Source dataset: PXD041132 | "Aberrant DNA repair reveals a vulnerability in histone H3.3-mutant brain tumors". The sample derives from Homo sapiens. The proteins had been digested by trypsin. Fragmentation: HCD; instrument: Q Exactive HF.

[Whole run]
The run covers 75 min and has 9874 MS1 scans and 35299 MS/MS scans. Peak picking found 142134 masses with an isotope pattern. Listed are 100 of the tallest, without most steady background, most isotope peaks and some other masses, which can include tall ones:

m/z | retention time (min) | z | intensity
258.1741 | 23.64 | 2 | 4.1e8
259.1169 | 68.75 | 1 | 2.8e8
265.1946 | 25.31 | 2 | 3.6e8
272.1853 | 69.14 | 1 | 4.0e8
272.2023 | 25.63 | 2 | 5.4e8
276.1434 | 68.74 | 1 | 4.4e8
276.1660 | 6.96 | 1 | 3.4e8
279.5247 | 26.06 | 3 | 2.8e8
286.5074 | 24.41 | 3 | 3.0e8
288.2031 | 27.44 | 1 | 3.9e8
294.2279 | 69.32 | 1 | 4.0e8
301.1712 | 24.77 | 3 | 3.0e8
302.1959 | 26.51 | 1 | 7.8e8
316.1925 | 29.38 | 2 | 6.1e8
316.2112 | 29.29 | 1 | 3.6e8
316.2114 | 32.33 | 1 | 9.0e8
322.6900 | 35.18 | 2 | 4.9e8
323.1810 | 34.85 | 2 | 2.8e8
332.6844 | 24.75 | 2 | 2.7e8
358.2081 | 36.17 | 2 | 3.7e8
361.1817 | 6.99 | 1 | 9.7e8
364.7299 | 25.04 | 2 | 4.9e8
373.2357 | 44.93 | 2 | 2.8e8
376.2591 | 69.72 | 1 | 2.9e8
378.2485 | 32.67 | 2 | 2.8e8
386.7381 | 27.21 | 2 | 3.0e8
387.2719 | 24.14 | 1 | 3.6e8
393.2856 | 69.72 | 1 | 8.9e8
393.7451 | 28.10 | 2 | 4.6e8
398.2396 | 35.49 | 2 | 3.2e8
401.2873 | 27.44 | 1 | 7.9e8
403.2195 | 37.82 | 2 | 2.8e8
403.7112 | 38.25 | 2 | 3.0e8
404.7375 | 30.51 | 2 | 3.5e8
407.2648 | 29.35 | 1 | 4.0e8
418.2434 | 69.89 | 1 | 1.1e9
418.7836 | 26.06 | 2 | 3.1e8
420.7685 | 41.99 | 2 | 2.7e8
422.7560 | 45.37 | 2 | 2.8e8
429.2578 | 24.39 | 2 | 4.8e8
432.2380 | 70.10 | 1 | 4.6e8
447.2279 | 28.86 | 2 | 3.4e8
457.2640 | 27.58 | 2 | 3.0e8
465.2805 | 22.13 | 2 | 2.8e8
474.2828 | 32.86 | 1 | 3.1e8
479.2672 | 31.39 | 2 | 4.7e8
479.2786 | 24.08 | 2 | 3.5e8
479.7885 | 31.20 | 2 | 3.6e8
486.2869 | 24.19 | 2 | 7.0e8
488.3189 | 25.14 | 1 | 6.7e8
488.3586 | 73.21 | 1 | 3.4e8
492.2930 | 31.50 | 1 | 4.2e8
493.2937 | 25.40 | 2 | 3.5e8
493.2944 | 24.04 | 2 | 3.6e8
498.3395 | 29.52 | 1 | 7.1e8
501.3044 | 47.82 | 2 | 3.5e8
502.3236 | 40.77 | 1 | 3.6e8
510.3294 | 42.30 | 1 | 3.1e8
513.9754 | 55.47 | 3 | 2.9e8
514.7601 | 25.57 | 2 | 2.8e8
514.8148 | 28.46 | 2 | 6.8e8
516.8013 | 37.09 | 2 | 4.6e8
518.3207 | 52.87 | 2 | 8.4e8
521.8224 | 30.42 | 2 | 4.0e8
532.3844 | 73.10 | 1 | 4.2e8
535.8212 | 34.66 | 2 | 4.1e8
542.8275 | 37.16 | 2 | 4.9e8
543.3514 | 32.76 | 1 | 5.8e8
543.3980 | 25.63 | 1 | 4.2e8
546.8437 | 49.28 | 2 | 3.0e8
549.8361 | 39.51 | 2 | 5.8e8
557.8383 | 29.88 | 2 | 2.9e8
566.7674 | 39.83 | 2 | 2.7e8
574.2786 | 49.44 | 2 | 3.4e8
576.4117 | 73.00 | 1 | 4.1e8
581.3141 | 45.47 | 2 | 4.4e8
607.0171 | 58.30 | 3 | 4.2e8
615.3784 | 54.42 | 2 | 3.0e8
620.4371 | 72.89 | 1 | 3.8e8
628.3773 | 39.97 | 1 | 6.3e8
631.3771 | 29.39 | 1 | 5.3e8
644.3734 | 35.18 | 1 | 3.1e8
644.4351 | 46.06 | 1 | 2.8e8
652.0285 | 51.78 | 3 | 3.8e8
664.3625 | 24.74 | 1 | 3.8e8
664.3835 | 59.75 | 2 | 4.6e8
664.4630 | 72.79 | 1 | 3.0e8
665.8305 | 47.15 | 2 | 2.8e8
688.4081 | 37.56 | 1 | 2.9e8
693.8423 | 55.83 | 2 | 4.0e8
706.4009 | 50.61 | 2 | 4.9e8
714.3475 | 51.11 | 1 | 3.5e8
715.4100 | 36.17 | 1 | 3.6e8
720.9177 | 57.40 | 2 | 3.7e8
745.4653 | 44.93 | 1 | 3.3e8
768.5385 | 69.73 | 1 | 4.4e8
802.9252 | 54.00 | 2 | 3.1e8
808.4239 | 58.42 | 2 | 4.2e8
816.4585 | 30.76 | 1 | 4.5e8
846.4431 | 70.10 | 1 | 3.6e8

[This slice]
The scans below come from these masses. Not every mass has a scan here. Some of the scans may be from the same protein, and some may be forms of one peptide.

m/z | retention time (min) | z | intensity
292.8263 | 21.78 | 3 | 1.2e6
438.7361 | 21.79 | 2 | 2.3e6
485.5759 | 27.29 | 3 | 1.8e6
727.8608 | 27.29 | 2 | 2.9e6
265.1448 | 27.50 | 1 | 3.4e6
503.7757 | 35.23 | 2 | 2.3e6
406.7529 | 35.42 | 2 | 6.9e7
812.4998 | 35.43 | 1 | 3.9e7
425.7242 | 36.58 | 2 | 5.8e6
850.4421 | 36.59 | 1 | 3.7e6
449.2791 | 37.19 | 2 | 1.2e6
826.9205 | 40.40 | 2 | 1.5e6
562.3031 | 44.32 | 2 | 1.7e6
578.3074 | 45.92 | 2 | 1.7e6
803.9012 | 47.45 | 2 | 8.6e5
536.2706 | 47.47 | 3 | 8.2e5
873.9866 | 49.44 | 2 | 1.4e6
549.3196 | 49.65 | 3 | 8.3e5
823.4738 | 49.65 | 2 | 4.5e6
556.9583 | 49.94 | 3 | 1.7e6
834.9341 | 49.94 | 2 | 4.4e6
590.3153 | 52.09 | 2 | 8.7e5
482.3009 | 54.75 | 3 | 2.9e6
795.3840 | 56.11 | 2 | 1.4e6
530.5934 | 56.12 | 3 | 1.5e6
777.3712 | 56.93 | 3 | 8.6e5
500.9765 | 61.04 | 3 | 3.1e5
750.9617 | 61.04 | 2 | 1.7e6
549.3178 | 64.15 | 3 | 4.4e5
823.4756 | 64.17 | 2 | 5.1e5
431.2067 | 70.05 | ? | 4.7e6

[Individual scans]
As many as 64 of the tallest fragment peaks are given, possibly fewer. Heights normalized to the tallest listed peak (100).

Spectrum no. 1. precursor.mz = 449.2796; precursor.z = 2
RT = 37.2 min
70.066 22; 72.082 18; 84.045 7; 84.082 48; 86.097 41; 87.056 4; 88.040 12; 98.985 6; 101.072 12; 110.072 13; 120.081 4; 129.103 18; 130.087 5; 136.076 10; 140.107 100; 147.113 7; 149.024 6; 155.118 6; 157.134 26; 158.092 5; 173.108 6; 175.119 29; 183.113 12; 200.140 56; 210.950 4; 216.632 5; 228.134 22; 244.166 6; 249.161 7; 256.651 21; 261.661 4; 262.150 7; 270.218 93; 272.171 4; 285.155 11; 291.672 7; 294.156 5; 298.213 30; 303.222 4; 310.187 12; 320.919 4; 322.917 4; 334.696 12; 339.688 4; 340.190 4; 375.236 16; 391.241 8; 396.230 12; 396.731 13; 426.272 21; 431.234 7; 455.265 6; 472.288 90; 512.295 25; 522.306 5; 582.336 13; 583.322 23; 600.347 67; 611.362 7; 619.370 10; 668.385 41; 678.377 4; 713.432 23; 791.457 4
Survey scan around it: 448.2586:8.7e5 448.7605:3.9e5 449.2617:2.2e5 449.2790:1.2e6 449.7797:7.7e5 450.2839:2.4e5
Peak identities: imm P at 70.066; imm V at 72.082; imm Q-NH3 at 84.045; imm L/I at 86.097; imm Q at 101.072; a1 at 157.134; y1-NH3 at 158.092; y1 at 175.119; y4-NH3++ at 228.134; a2 at 270.218; y5-H2O++ at 291.672; b2 at 298.213; y3 at 375.236; b3 at 426.272; y4-NH3 at 455.265; y4 at 472.288; y5-H2O at 582.336; y5-NH3 at 583.322; y5 at 600.347; y6 at 713.432
Best hit: K[Propionyl]LQPTVR, fairly confident, 90%
Protein: Mitogen-activated protein kinase 8 (MAPK8, P45983) (or a close relative)

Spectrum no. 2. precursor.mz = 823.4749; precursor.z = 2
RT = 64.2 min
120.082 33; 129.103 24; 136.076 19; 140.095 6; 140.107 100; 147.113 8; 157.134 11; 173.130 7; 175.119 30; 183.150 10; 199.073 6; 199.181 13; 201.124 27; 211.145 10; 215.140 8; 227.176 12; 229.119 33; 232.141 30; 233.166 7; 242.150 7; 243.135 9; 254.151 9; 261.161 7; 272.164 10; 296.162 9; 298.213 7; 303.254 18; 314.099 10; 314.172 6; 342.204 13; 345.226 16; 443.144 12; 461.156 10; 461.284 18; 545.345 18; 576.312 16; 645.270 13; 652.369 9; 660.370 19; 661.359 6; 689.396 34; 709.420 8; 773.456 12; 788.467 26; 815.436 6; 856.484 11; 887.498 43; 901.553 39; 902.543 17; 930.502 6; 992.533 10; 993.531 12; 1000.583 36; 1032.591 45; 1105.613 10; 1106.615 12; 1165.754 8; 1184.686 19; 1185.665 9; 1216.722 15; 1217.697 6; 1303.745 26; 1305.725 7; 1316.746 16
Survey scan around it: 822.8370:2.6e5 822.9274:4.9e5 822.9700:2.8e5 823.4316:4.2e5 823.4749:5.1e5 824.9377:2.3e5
Peak identities: y1 at 175.119; a2 at 201.124; b2 at 229.119; b3 at 342.204; y4 at 461.284; y5 at 576.312; y11++ at 652.369; y6 at 689.396; y7 at 788.467; y8 at 901.553; y9 at 1032.591; y10 at 1216.722; y11 at 1303.745
Best hit: DLLSK[Propionyl]MLVIDASKR selected as M+1, fairly confident, 90%
Protein: Mitogen-activated protein kinase 8 (MAPK8, P45983)

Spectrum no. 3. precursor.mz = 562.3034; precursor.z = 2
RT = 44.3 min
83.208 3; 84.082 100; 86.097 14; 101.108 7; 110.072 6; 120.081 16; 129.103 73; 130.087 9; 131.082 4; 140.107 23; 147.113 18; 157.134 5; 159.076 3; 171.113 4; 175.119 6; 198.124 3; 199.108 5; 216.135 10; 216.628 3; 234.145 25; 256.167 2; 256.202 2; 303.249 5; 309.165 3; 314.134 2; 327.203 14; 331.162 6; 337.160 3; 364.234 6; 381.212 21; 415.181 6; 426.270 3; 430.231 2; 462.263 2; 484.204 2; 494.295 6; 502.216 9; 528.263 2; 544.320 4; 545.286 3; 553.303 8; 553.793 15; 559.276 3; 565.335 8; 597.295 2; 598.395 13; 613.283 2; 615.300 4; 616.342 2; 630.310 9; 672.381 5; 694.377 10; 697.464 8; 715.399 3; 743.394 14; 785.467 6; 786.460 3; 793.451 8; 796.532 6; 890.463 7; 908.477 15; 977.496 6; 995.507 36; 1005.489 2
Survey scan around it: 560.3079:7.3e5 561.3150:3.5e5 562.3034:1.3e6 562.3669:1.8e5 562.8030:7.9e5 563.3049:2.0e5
Peak identities: imm K-NH3 at 84.082; imm L/I at 86.097; a1 at 101.108; imm F at 120.081; y1-H2O at 129.103; y1-NH3 at 130.087; y1 at 147.113; b2-H2O at 198.124; b2-NH3 at 199.108; b2 at 216.135; y2 at 234.145; b3-NH3 at 314.134; b3 at 331.162; y3 at 381.212; int DVEA at 415.181; b4 at 430.231; y4 at 494.295; precursor-H2O++ at 553.303; precursor-NH3++ at 553.793; b5 at 559.276; y5 at 565.335; b6-NH3 at 613.283; b6 at 630.310; y6 at 694.377; a7 at 715.399; b7 at 743.394; y7 at 793.451; b8 at 890.463; y8 at 908.477; b9 at 977.496; y9 at 995.507
Best hit: KSDVEAIFSK, confident, 99%
Protein: Heterogeneous nuclear ribonucleoproteins C1/C2 (HNRNPC, P07910) (or a close relative)

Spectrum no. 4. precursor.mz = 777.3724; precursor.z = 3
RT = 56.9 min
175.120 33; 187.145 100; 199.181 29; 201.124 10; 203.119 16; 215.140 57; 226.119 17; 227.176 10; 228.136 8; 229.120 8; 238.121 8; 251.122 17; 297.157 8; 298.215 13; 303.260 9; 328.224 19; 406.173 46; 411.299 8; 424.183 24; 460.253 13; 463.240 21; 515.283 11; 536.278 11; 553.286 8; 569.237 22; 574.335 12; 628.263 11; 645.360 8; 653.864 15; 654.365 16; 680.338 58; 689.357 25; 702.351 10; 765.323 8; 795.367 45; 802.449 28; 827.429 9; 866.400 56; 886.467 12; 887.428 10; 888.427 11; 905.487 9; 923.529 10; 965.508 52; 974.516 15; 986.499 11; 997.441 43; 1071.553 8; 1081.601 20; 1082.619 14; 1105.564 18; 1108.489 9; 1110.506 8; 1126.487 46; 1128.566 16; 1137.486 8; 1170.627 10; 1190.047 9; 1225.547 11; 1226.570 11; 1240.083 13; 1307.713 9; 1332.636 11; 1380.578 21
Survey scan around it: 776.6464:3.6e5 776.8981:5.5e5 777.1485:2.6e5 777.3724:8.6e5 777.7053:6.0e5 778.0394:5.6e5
Peak identities: y1 at 175.120; int PGA at 226.119; a2 at 251.122; int PGAA at 297.157; y4 at 460.253; b3 at 463.240; b10++ at 553.286; y6 at 680.338; y7 at 795.367; y8 at 866.400; b9 at 974.516; y9 at 997.441; b10 at 1105.564; y10-H2O at 1108.489; y10 at 1126.487; y11 at 1225.547
Best hit: FMK[Propionyl]SKPGAAMVEMADGYAVDR, fairly confident, 85%; or FMKSK[Propionyl]PGAAMVEMADGYAVDR, doubtful, 5%
Protein: Heterogeneous nuclear ribonucleoprotein L (HNRNPL, P14866)

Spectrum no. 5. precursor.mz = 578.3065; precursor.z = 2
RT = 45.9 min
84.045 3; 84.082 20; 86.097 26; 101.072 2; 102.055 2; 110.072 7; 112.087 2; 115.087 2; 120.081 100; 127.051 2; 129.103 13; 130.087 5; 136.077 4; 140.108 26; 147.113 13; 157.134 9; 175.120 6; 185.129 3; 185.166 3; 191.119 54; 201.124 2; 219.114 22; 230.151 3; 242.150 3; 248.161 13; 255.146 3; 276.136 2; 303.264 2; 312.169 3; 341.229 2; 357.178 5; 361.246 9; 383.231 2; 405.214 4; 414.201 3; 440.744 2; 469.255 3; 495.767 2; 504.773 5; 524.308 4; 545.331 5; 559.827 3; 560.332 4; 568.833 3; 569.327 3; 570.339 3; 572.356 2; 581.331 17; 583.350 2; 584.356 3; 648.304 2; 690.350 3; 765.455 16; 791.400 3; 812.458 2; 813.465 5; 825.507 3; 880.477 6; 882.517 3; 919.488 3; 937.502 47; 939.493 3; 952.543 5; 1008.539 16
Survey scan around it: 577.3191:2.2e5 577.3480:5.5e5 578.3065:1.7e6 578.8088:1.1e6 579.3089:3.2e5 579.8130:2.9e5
Peak identities: imm K-NH3 at 84.082; imm L/I at 86.097; imm F at 120.081; y1-H2O at 129.103; y1-NH3 at 130.087; imm Y at 136.077; y1 at 147.113; a2 at 191.119; b2 at 219.114; y2-H2O at 230.151; int K[Propionyl]G at 242.150; y2 at 248.161; b3 at 276.136; int GDK[Propionyl] at 357.178; y3 at 361.246; y6++ at 383.231; int K[Propionyl]GY at 405.214; int GDK[Propionyl]G at 414.201; y7++ at 440.744; y8++ at 469.255; y9-H2O++ at 495.767; y9++ at 504.773; y4 at 524.308; y5 at 581.331; y6 at 765.455; y7 at 880.477; y8-H2O at 919.488; y8 at 937.502; y9 at 1008.539
Best hit: FAGDK[Propionyl]GYLTK, fairly confident, 90%
Protein: Protein S100-A10 (S100A10, P60903)

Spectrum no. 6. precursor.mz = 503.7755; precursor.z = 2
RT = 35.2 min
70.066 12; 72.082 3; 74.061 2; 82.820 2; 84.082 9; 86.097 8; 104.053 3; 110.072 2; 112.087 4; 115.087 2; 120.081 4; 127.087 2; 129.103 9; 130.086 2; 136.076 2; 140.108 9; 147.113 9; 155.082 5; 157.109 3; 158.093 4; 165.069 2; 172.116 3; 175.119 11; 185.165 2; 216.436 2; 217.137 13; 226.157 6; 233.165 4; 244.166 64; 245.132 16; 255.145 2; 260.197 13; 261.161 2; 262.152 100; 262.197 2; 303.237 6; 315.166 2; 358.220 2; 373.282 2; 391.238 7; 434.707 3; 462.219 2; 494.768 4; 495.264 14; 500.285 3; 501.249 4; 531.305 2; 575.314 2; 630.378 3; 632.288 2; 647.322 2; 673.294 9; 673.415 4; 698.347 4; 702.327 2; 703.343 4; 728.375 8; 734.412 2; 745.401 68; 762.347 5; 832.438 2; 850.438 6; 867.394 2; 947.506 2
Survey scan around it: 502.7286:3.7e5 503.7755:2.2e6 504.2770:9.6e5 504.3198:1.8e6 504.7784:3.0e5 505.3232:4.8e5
Peak identities: imm V at 72.082; imm R-NH3 at 112.087; imm F at 120.081; y1-H2O at 157.109; y1-NH3 at 158.093; y1 at 175.119; y2 at 262.152; precursor-H2O++ at 494.768; precursor-NH3++ at 495.264; b4 at 531.305; y5 at 575.314; b5 at 630.378; b6-NH3 at 728.375; b6 at 745.401; b7 at 832.438; y7 at 850.438
Best hit: RFQVVDSR, confident, 99%
Protein: 3-mercaptopyruvate sulfurtransferase (MPST, P25325)

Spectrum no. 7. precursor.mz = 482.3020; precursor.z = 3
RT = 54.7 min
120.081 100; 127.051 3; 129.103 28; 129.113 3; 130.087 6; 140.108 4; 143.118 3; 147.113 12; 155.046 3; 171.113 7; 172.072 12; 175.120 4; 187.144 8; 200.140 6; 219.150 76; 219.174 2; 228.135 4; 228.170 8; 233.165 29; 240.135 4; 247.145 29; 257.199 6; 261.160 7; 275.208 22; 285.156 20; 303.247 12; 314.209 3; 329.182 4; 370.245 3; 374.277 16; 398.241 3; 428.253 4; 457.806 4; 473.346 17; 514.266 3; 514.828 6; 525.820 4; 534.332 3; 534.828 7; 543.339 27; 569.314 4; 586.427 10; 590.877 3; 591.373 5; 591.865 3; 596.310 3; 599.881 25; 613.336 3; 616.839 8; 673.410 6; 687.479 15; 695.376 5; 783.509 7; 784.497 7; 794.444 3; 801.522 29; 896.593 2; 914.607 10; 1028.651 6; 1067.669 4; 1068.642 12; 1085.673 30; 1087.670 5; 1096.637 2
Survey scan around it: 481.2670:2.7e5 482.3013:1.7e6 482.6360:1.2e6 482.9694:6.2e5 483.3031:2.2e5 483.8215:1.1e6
Peak identities: imm F at 120.081; y1-H2O at 129.103; y1-NH3 at 130.087; int IG-CO at 143.118; y1 at 147.113; int IG at 171.113; int GN at 172.072; int NL-CO at 200.140; a2 at 219.150; int NL at 228.135; int VK at 228.170; int FI-CO at 233.165; b2 at 247.145; y2-H2O at 257.199; int FI at 261.160; y2 at 275.208; int IGN at 285.156; int TLV at 314.209; int LNT at 329.182; y3 at 374.277; int IGNL at 398.241; int NTLV at 428.253; y8++ at 457.806; y4 at 473.346; b5-NH3 at 514.266; y9++ at 514.828; y10-H2O++ at 534.332; y10-NH3++ at 534.828; y10++ at 543.339; y5 at 586.427; y11-H2O++ at 590.877; y11-NH3++ at 591.373; y11++ at 599.881; y12++ at 673.410; y6 at 687.479; y7-H2O at 783.509; y7-NH3 at 784.497; y7 at 801.522; y8-H2O at 896.593; y8 at 914.607; y9 at 1028.651; y10-H2O at 1067.669; y10-NH3 at 1068.642; y10 at 1085.673
Best hit: VFIGNLNTLVVKK, confident, 99%
Protein: Heterogeneous nuclear ribonucleoproteins C1/C2 (HNRNPC, P07910) (or a close relative)

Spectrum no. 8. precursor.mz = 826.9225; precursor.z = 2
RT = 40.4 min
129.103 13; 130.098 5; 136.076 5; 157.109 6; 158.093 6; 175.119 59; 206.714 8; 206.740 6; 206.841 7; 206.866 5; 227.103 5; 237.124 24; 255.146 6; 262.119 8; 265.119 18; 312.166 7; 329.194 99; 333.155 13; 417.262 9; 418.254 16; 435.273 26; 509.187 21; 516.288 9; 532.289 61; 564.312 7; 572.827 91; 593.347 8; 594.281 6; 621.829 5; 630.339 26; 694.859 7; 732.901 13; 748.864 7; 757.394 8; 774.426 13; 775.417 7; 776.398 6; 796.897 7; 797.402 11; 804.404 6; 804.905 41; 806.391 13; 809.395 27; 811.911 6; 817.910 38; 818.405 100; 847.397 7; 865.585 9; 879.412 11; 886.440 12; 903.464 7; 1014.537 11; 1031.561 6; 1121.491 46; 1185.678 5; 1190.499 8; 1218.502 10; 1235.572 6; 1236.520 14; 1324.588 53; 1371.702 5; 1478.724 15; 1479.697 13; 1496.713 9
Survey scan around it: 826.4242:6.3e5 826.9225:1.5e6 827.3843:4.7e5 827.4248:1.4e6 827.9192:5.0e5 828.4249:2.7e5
Peak identities: imm Y at 136.076; y1-H2O at 157.109; y1-NH3 at 158.093; y1 at 175.119; a2 at 237.124; b2 at 265.119; y3 at 418.254; b4 at 509.187; y8++ at 516.288; y9-NH3++ at 564.312; y9++ at 572.827; y10-NH3++ at 621.829; y10++ at 630.339; y11++ at 694.859; y6-NH3 at 757.394; y6 at 774.426; y12++ at 776.398; precursor-H2O++ at 817.910; precursor-NH3++ at 818.405; b7 at 879.412; y7-NH3 at 886.440; y7 at 903.464; y8-NH3 at 1014.537; y8 at 1031.561; b10 at 1235.572; y11-NH3 at 1371.702; b12 at 1478.724
Best hit: TYEDIKENLESRR, fairly confident, 90%
Protein: 3-mercaptopyruvate sulfurtransferase (MPST, P25325)
Probable second peptide in the scan: IFRDGEEAGAYDGPR, charge 2, m/z 826.89; its peaks: y3 at 329.194; b3 at 417.262; b4 at 532.289; b7 at 847.397; y11 at 1121.491; y12 at 1236.520; b12 at 1324.588

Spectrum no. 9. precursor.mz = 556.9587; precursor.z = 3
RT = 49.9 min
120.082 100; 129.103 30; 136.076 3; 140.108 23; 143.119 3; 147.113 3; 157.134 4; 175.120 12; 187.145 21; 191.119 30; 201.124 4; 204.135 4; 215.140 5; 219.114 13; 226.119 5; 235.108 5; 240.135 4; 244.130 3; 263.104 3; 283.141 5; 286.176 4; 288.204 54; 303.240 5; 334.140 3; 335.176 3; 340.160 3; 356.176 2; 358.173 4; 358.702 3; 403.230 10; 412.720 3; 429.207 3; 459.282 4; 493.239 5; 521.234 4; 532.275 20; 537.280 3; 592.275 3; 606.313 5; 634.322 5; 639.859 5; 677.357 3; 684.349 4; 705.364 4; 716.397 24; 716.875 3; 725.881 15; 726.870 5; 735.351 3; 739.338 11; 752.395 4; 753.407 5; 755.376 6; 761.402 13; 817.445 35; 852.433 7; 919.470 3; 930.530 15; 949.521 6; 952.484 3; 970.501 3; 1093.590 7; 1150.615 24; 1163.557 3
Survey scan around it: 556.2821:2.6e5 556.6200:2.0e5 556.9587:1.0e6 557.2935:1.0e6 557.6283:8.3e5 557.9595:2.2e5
Relative to scan 5, this peptide measures about 513.26 Da heavier. Shared peaks include scan 5's b2. Moved by the same mass, divided by the ion's charge: scan 5's y6++ to 639.859 (y10++ here), y8++ to 725.881 (y12++ here), y9++ to 761.402 (y13++ here).
Peak identities: imm F at 120.082; imm Y at 136.076; y1 at 175.120; int LT-CO at 187.145; a2 at 191.119; int LT at 215.140; b2 at 219.114; int DK at 244.130; int TK[Propionyl] at 286.176; y2 at 288.204; int GDKG at 358.173; y5++ at 358.702; y3 at 403.230; y4 at 532.275; y10++ at 639.859; y5 at 716.397; y12-H2O++ at 716.875; y12++ at 725.881; b7 at 739.338; y13-H2O++ at 752.395; y13++ at 761.402; y6 at 817.445; b8 at 852.433; y7 at 930.530; y8 at 1093.590; y9 at 1150.615
Best hit: FAGDKGYLTK[Propionyl]EDLR, fairly confident, 90%
Protein: Protein S100-A10 (S100A10, P60903)

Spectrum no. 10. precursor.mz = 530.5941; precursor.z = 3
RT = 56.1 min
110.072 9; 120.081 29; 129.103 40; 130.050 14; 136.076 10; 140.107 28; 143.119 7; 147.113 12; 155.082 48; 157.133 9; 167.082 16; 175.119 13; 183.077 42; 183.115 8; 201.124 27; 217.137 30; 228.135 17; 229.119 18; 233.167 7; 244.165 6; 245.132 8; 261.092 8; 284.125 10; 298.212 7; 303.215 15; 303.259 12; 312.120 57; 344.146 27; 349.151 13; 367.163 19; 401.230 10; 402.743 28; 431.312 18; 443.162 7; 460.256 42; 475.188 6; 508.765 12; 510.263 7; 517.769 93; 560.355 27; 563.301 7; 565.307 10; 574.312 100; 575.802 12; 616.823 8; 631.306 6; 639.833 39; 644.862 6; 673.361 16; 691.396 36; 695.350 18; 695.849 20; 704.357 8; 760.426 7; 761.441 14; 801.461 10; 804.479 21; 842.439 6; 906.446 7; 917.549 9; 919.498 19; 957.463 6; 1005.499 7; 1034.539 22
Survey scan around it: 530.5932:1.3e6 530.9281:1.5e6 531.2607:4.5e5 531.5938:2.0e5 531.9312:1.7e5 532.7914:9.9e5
Peak identities: y1-H2O at 129.103; y1 at 147.113; a2 at 155.082; b2 at 183.077; int LD-CO at 201.124; int ML-CO at 217.137; int LD at 229.119; int ML at 245.132; int EM at 261.092; a3 at 284.125; y2 at 303.215; b3 at 312.120; int LDD at 344.146; y6++ at 402.743; y3 at 431.312; b4 at 443.162; y7++ at 460.256; int MLDD at 475.188; y8-H2O++ at 508.765; y8++ at 517.769; y4 at 560.355; y9-H2O++ at 565.307; y9++ at 574.312; y10++ at 639.833; y5 at 691.396; y11-H2O++ at 695.350; y11-H2O++ 13C at 695.849; y11++ at 704.357; y6 at 804.479; y7 at 919.498; y8 at 1034.539
Best hit: [Gln->pyro-Glu]-QAEMLDDLMEKRK, confident, 99%
Protein: Adenylate kinase 2, mitochondrial (AK2, P54819)

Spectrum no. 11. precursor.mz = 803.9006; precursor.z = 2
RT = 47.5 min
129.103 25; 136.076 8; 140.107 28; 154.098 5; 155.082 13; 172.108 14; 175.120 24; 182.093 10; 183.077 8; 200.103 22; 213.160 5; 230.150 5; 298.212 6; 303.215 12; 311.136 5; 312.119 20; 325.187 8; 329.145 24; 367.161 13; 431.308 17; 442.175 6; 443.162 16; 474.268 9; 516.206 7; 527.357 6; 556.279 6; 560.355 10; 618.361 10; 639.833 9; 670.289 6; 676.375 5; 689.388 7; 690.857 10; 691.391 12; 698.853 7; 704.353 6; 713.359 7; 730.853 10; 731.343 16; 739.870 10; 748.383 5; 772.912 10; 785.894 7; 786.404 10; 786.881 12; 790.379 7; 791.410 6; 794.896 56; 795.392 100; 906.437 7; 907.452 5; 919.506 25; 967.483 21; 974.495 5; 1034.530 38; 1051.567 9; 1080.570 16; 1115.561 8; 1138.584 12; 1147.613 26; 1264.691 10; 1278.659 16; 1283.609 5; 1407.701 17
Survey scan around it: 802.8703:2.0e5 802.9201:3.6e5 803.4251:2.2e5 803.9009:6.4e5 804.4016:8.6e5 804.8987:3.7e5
Against scan 10, this peptide measures about 17.03 Da heavier. The peaks in common include scan 10's y2, y3, y4, y5, y7, y8, y10++ and y11++. Shifted by that mass: scan 10's b2 to 200.103, b3 to 329.145.
Peak identities: y1-H2O at 129.103; a2 at 172.108; b2-H2O at 182.093; b2-NH3 at 183.077; b2 at 200.103; y2 at 303.215; b3-H2O at 311.136; b3-NH3 at 312.119; b3 at 329.145; y3 at 431.308; b4-H2O at 442.175; b4-NH3 at 443.162; y4 at 560.355; y10++ at 639.833; b6-H2O at 670.289; y5 at 691.391; y11++ at 704.353; b12++ at 730.853; y12++ at 739.870; precursor-H2O++ at 794.896; precursor-NH3++ at 795.392; y7 at 919.506; y8 at 1034.530; y9 at 1147.613; y10 at 1278.659; y11 at 1407.701
Best hit: QAEMLDDLMEKRK, confident, 99%
Protein: Adenylate kinase 2, mitochondrial (AK2, P54819)

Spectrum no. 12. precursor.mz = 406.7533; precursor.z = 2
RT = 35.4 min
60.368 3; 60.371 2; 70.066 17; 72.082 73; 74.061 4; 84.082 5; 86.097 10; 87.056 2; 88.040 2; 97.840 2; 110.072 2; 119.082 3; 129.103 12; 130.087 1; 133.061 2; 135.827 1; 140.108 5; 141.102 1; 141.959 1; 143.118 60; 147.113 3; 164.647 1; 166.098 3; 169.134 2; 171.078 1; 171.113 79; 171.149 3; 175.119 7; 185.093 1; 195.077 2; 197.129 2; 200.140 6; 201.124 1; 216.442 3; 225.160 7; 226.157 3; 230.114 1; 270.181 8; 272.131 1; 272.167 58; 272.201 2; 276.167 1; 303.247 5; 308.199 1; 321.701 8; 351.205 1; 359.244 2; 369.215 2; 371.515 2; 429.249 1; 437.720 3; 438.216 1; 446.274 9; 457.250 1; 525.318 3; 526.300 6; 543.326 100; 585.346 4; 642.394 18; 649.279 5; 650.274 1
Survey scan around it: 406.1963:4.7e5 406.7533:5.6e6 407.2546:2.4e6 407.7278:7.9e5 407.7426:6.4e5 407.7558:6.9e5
Peak identities: imm P at 70.066; imm V at 72.082; a2 at 143.118; int VP-CO at 169.134; b2 at 171.113; y1 at 175.119; int PS at 185.093; int VP at 197.129; b3 at 270.181; y4++ at 272.167; y5++ at 321.701; int PSK[Propionyl]-H2O at 351.205; y2 at 359.244; int PSK[Propionyl] at 369.215; y3-NH3 at 429.249; y3 at 446.274; y4-H2O at 525.318; y4-NH3 at 526.300; y4 at 543.326; y5 at 642.394
Best hit: AVVPSK[Propionyl]R, fairly confident, 90%
Protein: Heterogeneous nuclear ribonucleoproteins C1/C2 (HNRNPC, P07910) (or a close relative)

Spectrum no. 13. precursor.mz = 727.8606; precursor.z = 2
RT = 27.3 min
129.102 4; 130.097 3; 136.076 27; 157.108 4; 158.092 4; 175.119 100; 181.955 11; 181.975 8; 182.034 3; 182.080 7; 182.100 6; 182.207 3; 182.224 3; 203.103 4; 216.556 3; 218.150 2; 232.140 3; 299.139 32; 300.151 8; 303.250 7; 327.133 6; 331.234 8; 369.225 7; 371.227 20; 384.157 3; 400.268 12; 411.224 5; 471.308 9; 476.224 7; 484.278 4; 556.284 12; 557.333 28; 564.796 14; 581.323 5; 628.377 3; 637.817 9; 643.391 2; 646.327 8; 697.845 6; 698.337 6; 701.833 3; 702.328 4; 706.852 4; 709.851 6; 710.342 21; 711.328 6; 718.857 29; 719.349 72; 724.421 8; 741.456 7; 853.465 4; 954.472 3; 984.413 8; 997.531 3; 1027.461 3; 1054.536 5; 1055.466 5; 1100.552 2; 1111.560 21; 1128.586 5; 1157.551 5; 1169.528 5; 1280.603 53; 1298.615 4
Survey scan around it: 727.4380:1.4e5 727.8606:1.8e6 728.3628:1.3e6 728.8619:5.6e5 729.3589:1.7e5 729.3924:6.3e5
Peak identities: imm Y at 136.076; y1-H2O at 157.108; y1-NH3 at 158.092; y1 at 175.119; a2 at 299.139; b2 at 327.133; y7++ at 371.227; b3 at 384.157; y3 at 400.268; y4 at 471.308; y12-NH3++ at 556.284; y12++ at 564.796; y13-NH3++ at 637.817; y13++ at 646.327; precursor-H2O++ at 718.857; precursor-NH3++ at 719.349; y7-NH3 at 724.421; y7 at 741.456; y8-NH3 at 853.465; b10 at 984.413; y10-NH3 at 997.531; a11 at 1027.461; y11-NH3 at 1054.536; b11 at 1055.466; y12-NH3 at 1111.560; y12 at 1128.586; b13 at 1280.603
Best hit: YYGGGSEGGRAPKR, confident, 99%
Protein: Heterogeneous nuclear ribonucleoprotein L (HNRNPL, P14866)

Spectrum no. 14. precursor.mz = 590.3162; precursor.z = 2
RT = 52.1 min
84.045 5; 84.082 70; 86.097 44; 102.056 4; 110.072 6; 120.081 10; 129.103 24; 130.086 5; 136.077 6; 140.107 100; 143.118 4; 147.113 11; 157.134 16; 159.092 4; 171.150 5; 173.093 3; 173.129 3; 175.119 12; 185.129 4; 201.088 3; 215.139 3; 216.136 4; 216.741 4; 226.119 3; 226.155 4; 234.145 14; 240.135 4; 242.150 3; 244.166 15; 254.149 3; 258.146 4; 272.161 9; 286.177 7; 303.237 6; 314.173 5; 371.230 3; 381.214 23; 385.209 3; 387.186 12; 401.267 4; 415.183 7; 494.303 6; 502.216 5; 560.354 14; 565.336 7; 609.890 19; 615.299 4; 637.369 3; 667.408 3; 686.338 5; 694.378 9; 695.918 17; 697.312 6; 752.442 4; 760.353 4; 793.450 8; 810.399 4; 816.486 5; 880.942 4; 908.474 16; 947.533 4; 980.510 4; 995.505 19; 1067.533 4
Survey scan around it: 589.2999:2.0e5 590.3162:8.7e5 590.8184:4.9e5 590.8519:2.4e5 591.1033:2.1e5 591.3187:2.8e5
Relative to scan 3, the neutral mass is about 56.03 Da heavier. Recurring here: scan 3's y2, y3, y4, y5, y6, y7, y8 and y9. Shifted by that mass: scan 3's b2 to 272.161, b3 to 387.186, b5 to 615.299, b6 to 686.338.
Peak identities: imm E-H2O at 84.045; imm K-NH3 at 84.082; imm L/I at 86.097; imm E at 102.056; imm F at 120.081; y1-H2O at 129.103; y1-NH3 at 130.086; y1 at 147.113; a1 at 157.134; y2-H2O at 216.136; y2 at 234.145; a2 at 244.166; b2-H2O at 254.149; b2 at 272.161; int EAI at 314.173; y3 at 381.214; b3 at 387.186; int DVEA at 415.183; y4 at 494.303; y5 at 565.336; b5 at 615.299; b6 at 686.338; y6 at 694.378; y7 at 793.450; y8 at 908.474; y9 at 995.505
Best hit: K[Propionyl]SDVEAIFSK, leaning, 80%; or [Propionyl]-KSDVEAIFSK, doubtful, 10%
Protein: Heterogeneous nuclear ribonucleoproteins C1/C2 (HNRNPC, P07910) (or a close relative)

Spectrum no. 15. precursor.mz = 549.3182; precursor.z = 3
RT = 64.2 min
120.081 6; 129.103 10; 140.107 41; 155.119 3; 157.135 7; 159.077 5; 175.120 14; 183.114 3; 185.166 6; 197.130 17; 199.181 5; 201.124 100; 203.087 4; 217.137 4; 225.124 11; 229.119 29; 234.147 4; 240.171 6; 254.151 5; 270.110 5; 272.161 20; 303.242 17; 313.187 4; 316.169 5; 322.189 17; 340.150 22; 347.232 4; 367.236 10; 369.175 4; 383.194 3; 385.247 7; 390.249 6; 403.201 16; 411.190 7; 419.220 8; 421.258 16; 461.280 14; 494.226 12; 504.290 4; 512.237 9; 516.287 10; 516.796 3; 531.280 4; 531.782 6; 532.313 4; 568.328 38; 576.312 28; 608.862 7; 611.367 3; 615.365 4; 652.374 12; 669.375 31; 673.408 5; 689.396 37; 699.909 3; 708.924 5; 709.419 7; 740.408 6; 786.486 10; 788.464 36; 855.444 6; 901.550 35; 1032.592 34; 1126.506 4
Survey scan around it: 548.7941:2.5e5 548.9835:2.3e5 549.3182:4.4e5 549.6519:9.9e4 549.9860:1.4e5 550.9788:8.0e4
Peak identities: int AS at 159.077; y1 at 175.120; a2 at 201.124; b2 at 229.119; int SK[Propionyl]-H2O at 254.151; int SK[Propionyl] at 272.161; int K[Propionyl]M at 316.169; int LSK[Propionyl]-H2O at 367.236; int LSK[Propionyl] at 385.247; y3 at 390.249; int SK[Propionyl]M at 403.201; y4 at 461.280; int LSK[Propionyl]M at 516.287; y9++ at 516.796; y5 at 576.312; y10++ at 608.862; y11++ at 652.374; y6 at 689.396; y12-H2O++ at 699.909; y12++ at 708.924; y7 at 788.464; y8 at 901.550; y9 at 1032.592
Best hit: DLLSK[Propionyl]MLVIDASKR selected as M+1, fairly confident, 90%
Protein: Mitogen-activated protein kinase 8 (MAPK8, P45983)

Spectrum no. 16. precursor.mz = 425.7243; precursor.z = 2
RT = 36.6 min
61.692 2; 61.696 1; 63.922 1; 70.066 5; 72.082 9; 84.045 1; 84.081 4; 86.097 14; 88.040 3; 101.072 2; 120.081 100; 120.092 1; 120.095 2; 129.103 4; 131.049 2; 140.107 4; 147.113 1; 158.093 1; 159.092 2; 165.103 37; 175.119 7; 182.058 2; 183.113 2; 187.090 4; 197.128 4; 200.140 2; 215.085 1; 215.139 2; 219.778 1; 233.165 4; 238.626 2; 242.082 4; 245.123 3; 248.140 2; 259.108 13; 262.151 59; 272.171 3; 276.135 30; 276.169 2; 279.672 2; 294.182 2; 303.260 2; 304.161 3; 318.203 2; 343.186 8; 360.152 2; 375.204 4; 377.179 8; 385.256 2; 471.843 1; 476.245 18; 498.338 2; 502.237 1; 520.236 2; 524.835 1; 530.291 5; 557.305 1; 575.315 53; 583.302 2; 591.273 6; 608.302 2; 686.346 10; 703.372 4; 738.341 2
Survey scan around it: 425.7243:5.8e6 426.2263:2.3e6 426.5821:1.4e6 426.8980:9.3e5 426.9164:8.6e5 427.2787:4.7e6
Compared with scan 6, the neutral mass is about 156.10 Da lighter. Recurring here: scan 6's y1, y2 and y5. Shifted by that mass: that scan's b4 to 375.204 (b3 here).
Peak identities: imm V at 72.082; imm Q-NH3 at 84.045; imm D at 88.040; imm Q at 101.072; imm F at 120.081; y1-NH3 at 158.093; y1 at 175.119; y4++ at 238.626; y2-NH3 at 245.123; a2 at 248.140; b2-NH3 at 259.108; y2 at 262.151; b2 at 276.135; y6-H2O++ at 343.186; y3-NH3 at 360.152; b3 at 375.204; y3 at 377.179; y4 at 476.245; y5-H2O at 557.305; y5 at 575.315; y6-NH3 at 686.346; y6 at 703.372
Best hit: FQVVDSR, confident, 99%
Protein: 3-mercaptopyruvate sulfurtransferase (MPST, P25325)

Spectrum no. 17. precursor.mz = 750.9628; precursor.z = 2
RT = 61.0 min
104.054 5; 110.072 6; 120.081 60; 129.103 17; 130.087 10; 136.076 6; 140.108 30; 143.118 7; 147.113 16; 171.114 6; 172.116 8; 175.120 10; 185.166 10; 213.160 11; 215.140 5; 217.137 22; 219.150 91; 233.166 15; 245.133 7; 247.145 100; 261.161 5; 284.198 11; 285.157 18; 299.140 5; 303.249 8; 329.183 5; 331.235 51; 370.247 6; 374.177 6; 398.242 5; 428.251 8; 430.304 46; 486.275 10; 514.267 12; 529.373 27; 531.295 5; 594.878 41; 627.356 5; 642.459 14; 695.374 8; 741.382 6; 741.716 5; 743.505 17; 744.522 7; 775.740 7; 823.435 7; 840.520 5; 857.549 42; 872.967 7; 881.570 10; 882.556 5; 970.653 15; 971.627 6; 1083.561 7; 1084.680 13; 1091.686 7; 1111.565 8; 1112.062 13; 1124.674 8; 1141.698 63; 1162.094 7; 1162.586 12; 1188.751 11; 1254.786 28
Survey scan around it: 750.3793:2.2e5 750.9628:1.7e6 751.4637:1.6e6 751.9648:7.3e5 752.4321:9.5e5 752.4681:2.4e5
Compared with scan 7, this peptide measures about 56.03 Da heavier. Shared peaks include that scan's b2 and y1. Moved by the same mass: that scan's y2 to 331.235, y3 to 430.304, y4 to 529.373, y5 to 642.459, y6 to 743.505.
Peak identities: imm F at 120.081; y1-H2O at 129.103; y1-NH3 at 130.087; int IG-CO at 143.118; y1 at 147.113; int IG at 171.114; int LV-CO at 185.166; int LV at 213.160; int TL at 215.140; a2 at 219.150; int FI-CO at 233.166; b2 at 247.145; int FI at 261.161; int VK[Propionyl] at 284.198; int IGN at 285.157; int LNT at 329.183; y2 at 331.235; int IGNL at 398.242; int NTLV at 428.251; y3 at 430.304; b5-NH3 at 514.267; y4 at 529.373; b5 at 531.295; b6-NH3 at 627.356; y5 at 642.459; y6 at 743.505; y7-NH3 at 840.520; y7 at 857.549; y9 at 1084.680; y10-NH3 at 1124.674; y10 at 1141.698; y11 at 1254.786
Best hit: VFIGNLNTLVVK[Propionyl]K, fairly confident, 90%
Protein: Heterogeneous nuclear ribonucleoproteins C1/C2 (HNRNPC, P07910) (or a close relative)

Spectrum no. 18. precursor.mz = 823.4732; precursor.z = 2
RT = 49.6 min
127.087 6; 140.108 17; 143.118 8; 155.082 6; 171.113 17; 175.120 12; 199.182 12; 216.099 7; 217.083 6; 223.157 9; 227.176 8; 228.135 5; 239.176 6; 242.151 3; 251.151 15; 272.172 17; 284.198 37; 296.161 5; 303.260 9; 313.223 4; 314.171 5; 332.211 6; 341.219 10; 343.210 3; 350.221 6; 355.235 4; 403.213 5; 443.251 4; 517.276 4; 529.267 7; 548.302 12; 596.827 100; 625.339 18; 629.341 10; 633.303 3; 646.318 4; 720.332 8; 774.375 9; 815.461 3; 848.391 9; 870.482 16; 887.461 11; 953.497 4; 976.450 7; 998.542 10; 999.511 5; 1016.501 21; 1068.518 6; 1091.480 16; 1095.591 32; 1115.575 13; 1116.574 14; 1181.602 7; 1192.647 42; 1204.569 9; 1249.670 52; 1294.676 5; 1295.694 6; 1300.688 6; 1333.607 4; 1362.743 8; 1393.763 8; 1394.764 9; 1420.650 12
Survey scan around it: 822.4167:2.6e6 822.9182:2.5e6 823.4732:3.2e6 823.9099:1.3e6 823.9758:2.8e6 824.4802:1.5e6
Peak identities: int GP-CO at 127.087; a2 at 143.118; int GP at 155.082; b2 at 171.113; y1 at 175.120; int LL-CO at 199.182; int LL at 227.176; int GK[Propionyl] at 242.151; y2 at 272.172; b3 at 284.198; y3 at 343.210; y11++ at 548.302; y12++ at 596.827; y13++ at 625.339; y6 at 629.341; y8 at 870.482; y10 at 998.542; y11 at 1095.591; y12 at 1192.647; y13 at 1249.670; y14 at 1362.743
Best hit: AVLLGPPGAGK[Propionyl]GTQAPR, fairly confident, 85%
Protein: Adenylate kinase 2, mitochondrial (AK2, P54819)

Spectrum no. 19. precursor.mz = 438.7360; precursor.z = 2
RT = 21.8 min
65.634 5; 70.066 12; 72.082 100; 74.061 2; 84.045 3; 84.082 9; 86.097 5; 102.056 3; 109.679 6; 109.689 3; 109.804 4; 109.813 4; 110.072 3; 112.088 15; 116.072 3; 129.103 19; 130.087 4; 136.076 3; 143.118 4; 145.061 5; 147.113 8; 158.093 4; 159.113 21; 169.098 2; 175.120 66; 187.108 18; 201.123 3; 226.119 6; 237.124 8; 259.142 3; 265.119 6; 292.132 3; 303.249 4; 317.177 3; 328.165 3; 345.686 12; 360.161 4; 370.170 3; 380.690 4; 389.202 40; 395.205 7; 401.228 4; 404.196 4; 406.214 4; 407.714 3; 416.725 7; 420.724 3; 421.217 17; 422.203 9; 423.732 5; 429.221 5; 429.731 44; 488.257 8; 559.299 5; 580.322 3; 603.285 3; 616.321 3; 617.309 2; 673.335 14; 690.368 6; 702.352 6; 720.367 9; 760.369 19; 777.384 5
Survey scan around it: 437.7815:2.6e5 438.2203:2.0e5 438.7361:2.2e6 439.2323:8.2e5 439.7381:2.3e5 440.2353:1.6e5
Peak identities: imm V at 72.082; imm T at 74.061; imm R-NH3 at 112.088; int SG at 145.061; y1-NH3 at 158.093; a2 at 159.113; b2-H2O at 169.098; y1 at 175.120; b2 at 187.108; b3-H2O at 226.119; y5++ at 317.177; y6++ at 345.686; y7-NH3++ at 380.690; y7++ at 389.202; y3-NH3 at 401.228; precursor-H2O++ at 429.731; y5-NH3 at 616.321; y6-NH3 at 673.335; y6 at 690.368; b7 at 702.352; y7-NH3 at 760.369
Best hit: VSGNTSRR, fairly confident, 90%
Protein: Heterogeneous nuclear ribonucleoproteins C1/C2 (HNRNPC, P07910)

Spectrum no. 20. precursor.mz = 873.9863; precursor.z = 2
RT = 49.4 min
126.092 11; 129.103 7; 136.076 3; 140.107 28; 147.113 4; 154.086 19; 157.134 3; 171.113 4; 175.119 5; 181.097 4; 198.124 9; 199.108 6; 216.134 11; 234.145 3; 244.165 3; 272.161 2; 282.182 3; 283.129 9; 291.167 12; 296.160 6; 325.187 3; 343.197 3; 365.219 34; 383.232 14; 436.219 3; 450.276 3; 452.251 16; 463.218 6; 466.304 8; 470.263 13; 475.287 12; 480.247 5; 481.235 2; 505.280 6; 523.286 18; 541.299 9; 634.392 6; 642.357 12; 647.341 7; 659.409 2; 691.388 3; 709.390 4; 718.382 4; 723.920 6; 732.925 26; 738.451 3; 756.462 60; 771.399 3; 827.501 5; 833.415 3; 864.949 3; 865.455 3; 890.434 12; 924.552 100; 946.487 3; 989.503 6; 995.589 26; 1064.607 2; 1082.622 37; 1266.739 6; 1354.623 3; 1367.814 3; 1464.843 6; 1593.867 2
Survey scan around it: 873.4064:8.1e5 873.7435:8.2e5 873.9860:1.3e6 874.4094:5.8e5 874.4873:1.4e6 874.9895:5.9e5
Peak identities: no assignments
Best hit: unidentified

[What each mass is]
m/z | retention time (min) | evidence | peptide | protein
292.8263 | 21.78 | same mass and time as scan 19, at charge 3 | VSGNTSRR | HNRNPC
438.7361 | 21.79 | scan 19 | VSGNTSRR | HNRNPC
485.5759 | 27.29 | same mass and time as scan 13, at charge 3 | YYGGGSEGGRAPKR | HNRNPL
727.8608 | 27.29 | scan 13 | YYGGGSEGGRAPKR | HNRNPL
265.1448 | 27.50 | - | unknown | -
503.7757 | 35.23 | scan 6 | RFQVVDSR | MPST
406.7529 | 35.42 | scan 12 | AVVPSK[Propionyl]R | HNRNPC (or a close relative)
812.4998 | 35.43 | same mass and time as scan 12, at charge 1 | AVVPSK[Propionyl]R | HNRNPC (or a close relative)
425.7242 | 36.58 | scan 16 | FQVVDSR | MPST
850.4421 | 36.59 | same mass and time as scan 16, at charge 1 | FQVVDSR | MPST
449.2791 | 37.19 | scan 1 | K[Propionyl]LQPTVR | MAPK8 (or a close relative)
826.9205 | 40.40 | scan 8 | TYEDIKENLESRR | MPST
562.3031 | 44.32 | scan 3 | KSDVEAIFSK | HNRNPC (or a close relative)
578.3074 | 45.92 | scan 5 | FAGDK[Propionyl]GYLTK | S100A10
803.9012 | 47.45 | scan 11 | QAEMLDDLMEKRK | AK2
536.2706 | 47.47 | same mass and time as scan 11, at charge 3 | QAEMLDDLMEKRK | AK2
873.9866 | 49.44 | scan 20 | unknown | -
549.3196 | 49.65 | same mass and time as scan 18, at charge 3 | AVLLGPPGAGK[Propionyl]GTQAPR | AK2
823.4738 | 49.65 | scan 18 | AVLLGPPGAGK[Propionyl]GTQAPR | AK2
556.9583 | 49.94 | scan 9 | FAGDKGYLTK[Propionyl]EDLR | S100A10
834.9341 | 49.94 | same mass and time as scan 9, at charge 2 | FAGDKGYLTK[Propionyl]EDLR | S100A10
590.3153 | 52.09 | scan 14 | K[Propionyl]SDVEAIFSK (site uncertain) | HNRNPC (or a close relative)
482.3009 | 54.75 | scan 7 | VFIGNLNTLVVKK | HNRNPC (or a close relative)
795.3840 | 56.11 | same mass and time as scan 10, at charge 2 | [Gln->pyro-Glu]-QAEMLDDLMEKRK | AK2
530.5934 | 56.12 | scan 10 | [Gln->pyro-Glu]-QAEMLDDLMEKRK | AK2
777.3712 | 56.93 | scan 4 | FMK[Propionyl]SKPGAAMVEMADGYAVDR (site uncertain) | HNRNPL
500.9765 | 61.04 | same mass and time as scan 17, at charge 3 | VFIGNLNTLVVK[Propionyl]K | HNRNPC (or a close relative)
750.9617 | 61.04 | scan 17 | VFIGNLNTLVVK[Propionyl]K | HNRNPC (or a close relative)
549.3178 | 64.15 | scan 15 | DLLSK[Propionyl]MLVIDASKR selected as M+1 | MAPK8
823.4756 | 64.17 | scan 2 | DLLSK[Propionyl]MLVIDASKR selected as M+1 | MAPK8
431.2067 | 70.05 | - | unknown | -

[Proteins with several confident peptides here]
- Scans 1, 2 and 15: 2 peptides of Mitogen-activated protein kinase 8 (MAPK8, P45983). These scans cover residues 251-257 and 296-309 of its 427 residues. 1 of the peptides could also come from a close relative.
- Scans 3, 7, 12, 14, 17 and 19: 4 peptides of Heterogeneous nuclear ribonucleoproteins C1/C2 (HNRNPC, P07910). These scans cover residues 18-39, 152-158 and 161-168 of its 306 residues. 3 of the peptides could also come from a close relative.
- Scans 4 and 13: 2 peptides of Heterogeneous nuclear ribonucleoprotein L (HNRNPL, P14866). These scans cover residues 47-60 and 414-434 of its 589 residues.
- Scans 5 and 9: 2 peptides of Protein S100-A10 (S100A10, P60903). These scans cover residues 19-32 of its 97 residues.
- Scans 6, 8 and 16: 3 peptides of 3-mercaptopyruvate sulfurtransferase (MPST, P25325). These scans cover residues 165-184 of its 297 residues.
- Scans 10, 11 and 18: 2 peptides of Adenylate kinase 2, mitochondrial (AK2, P54819). These scans cover residues 18-34 and 107-119 of its 239 residues.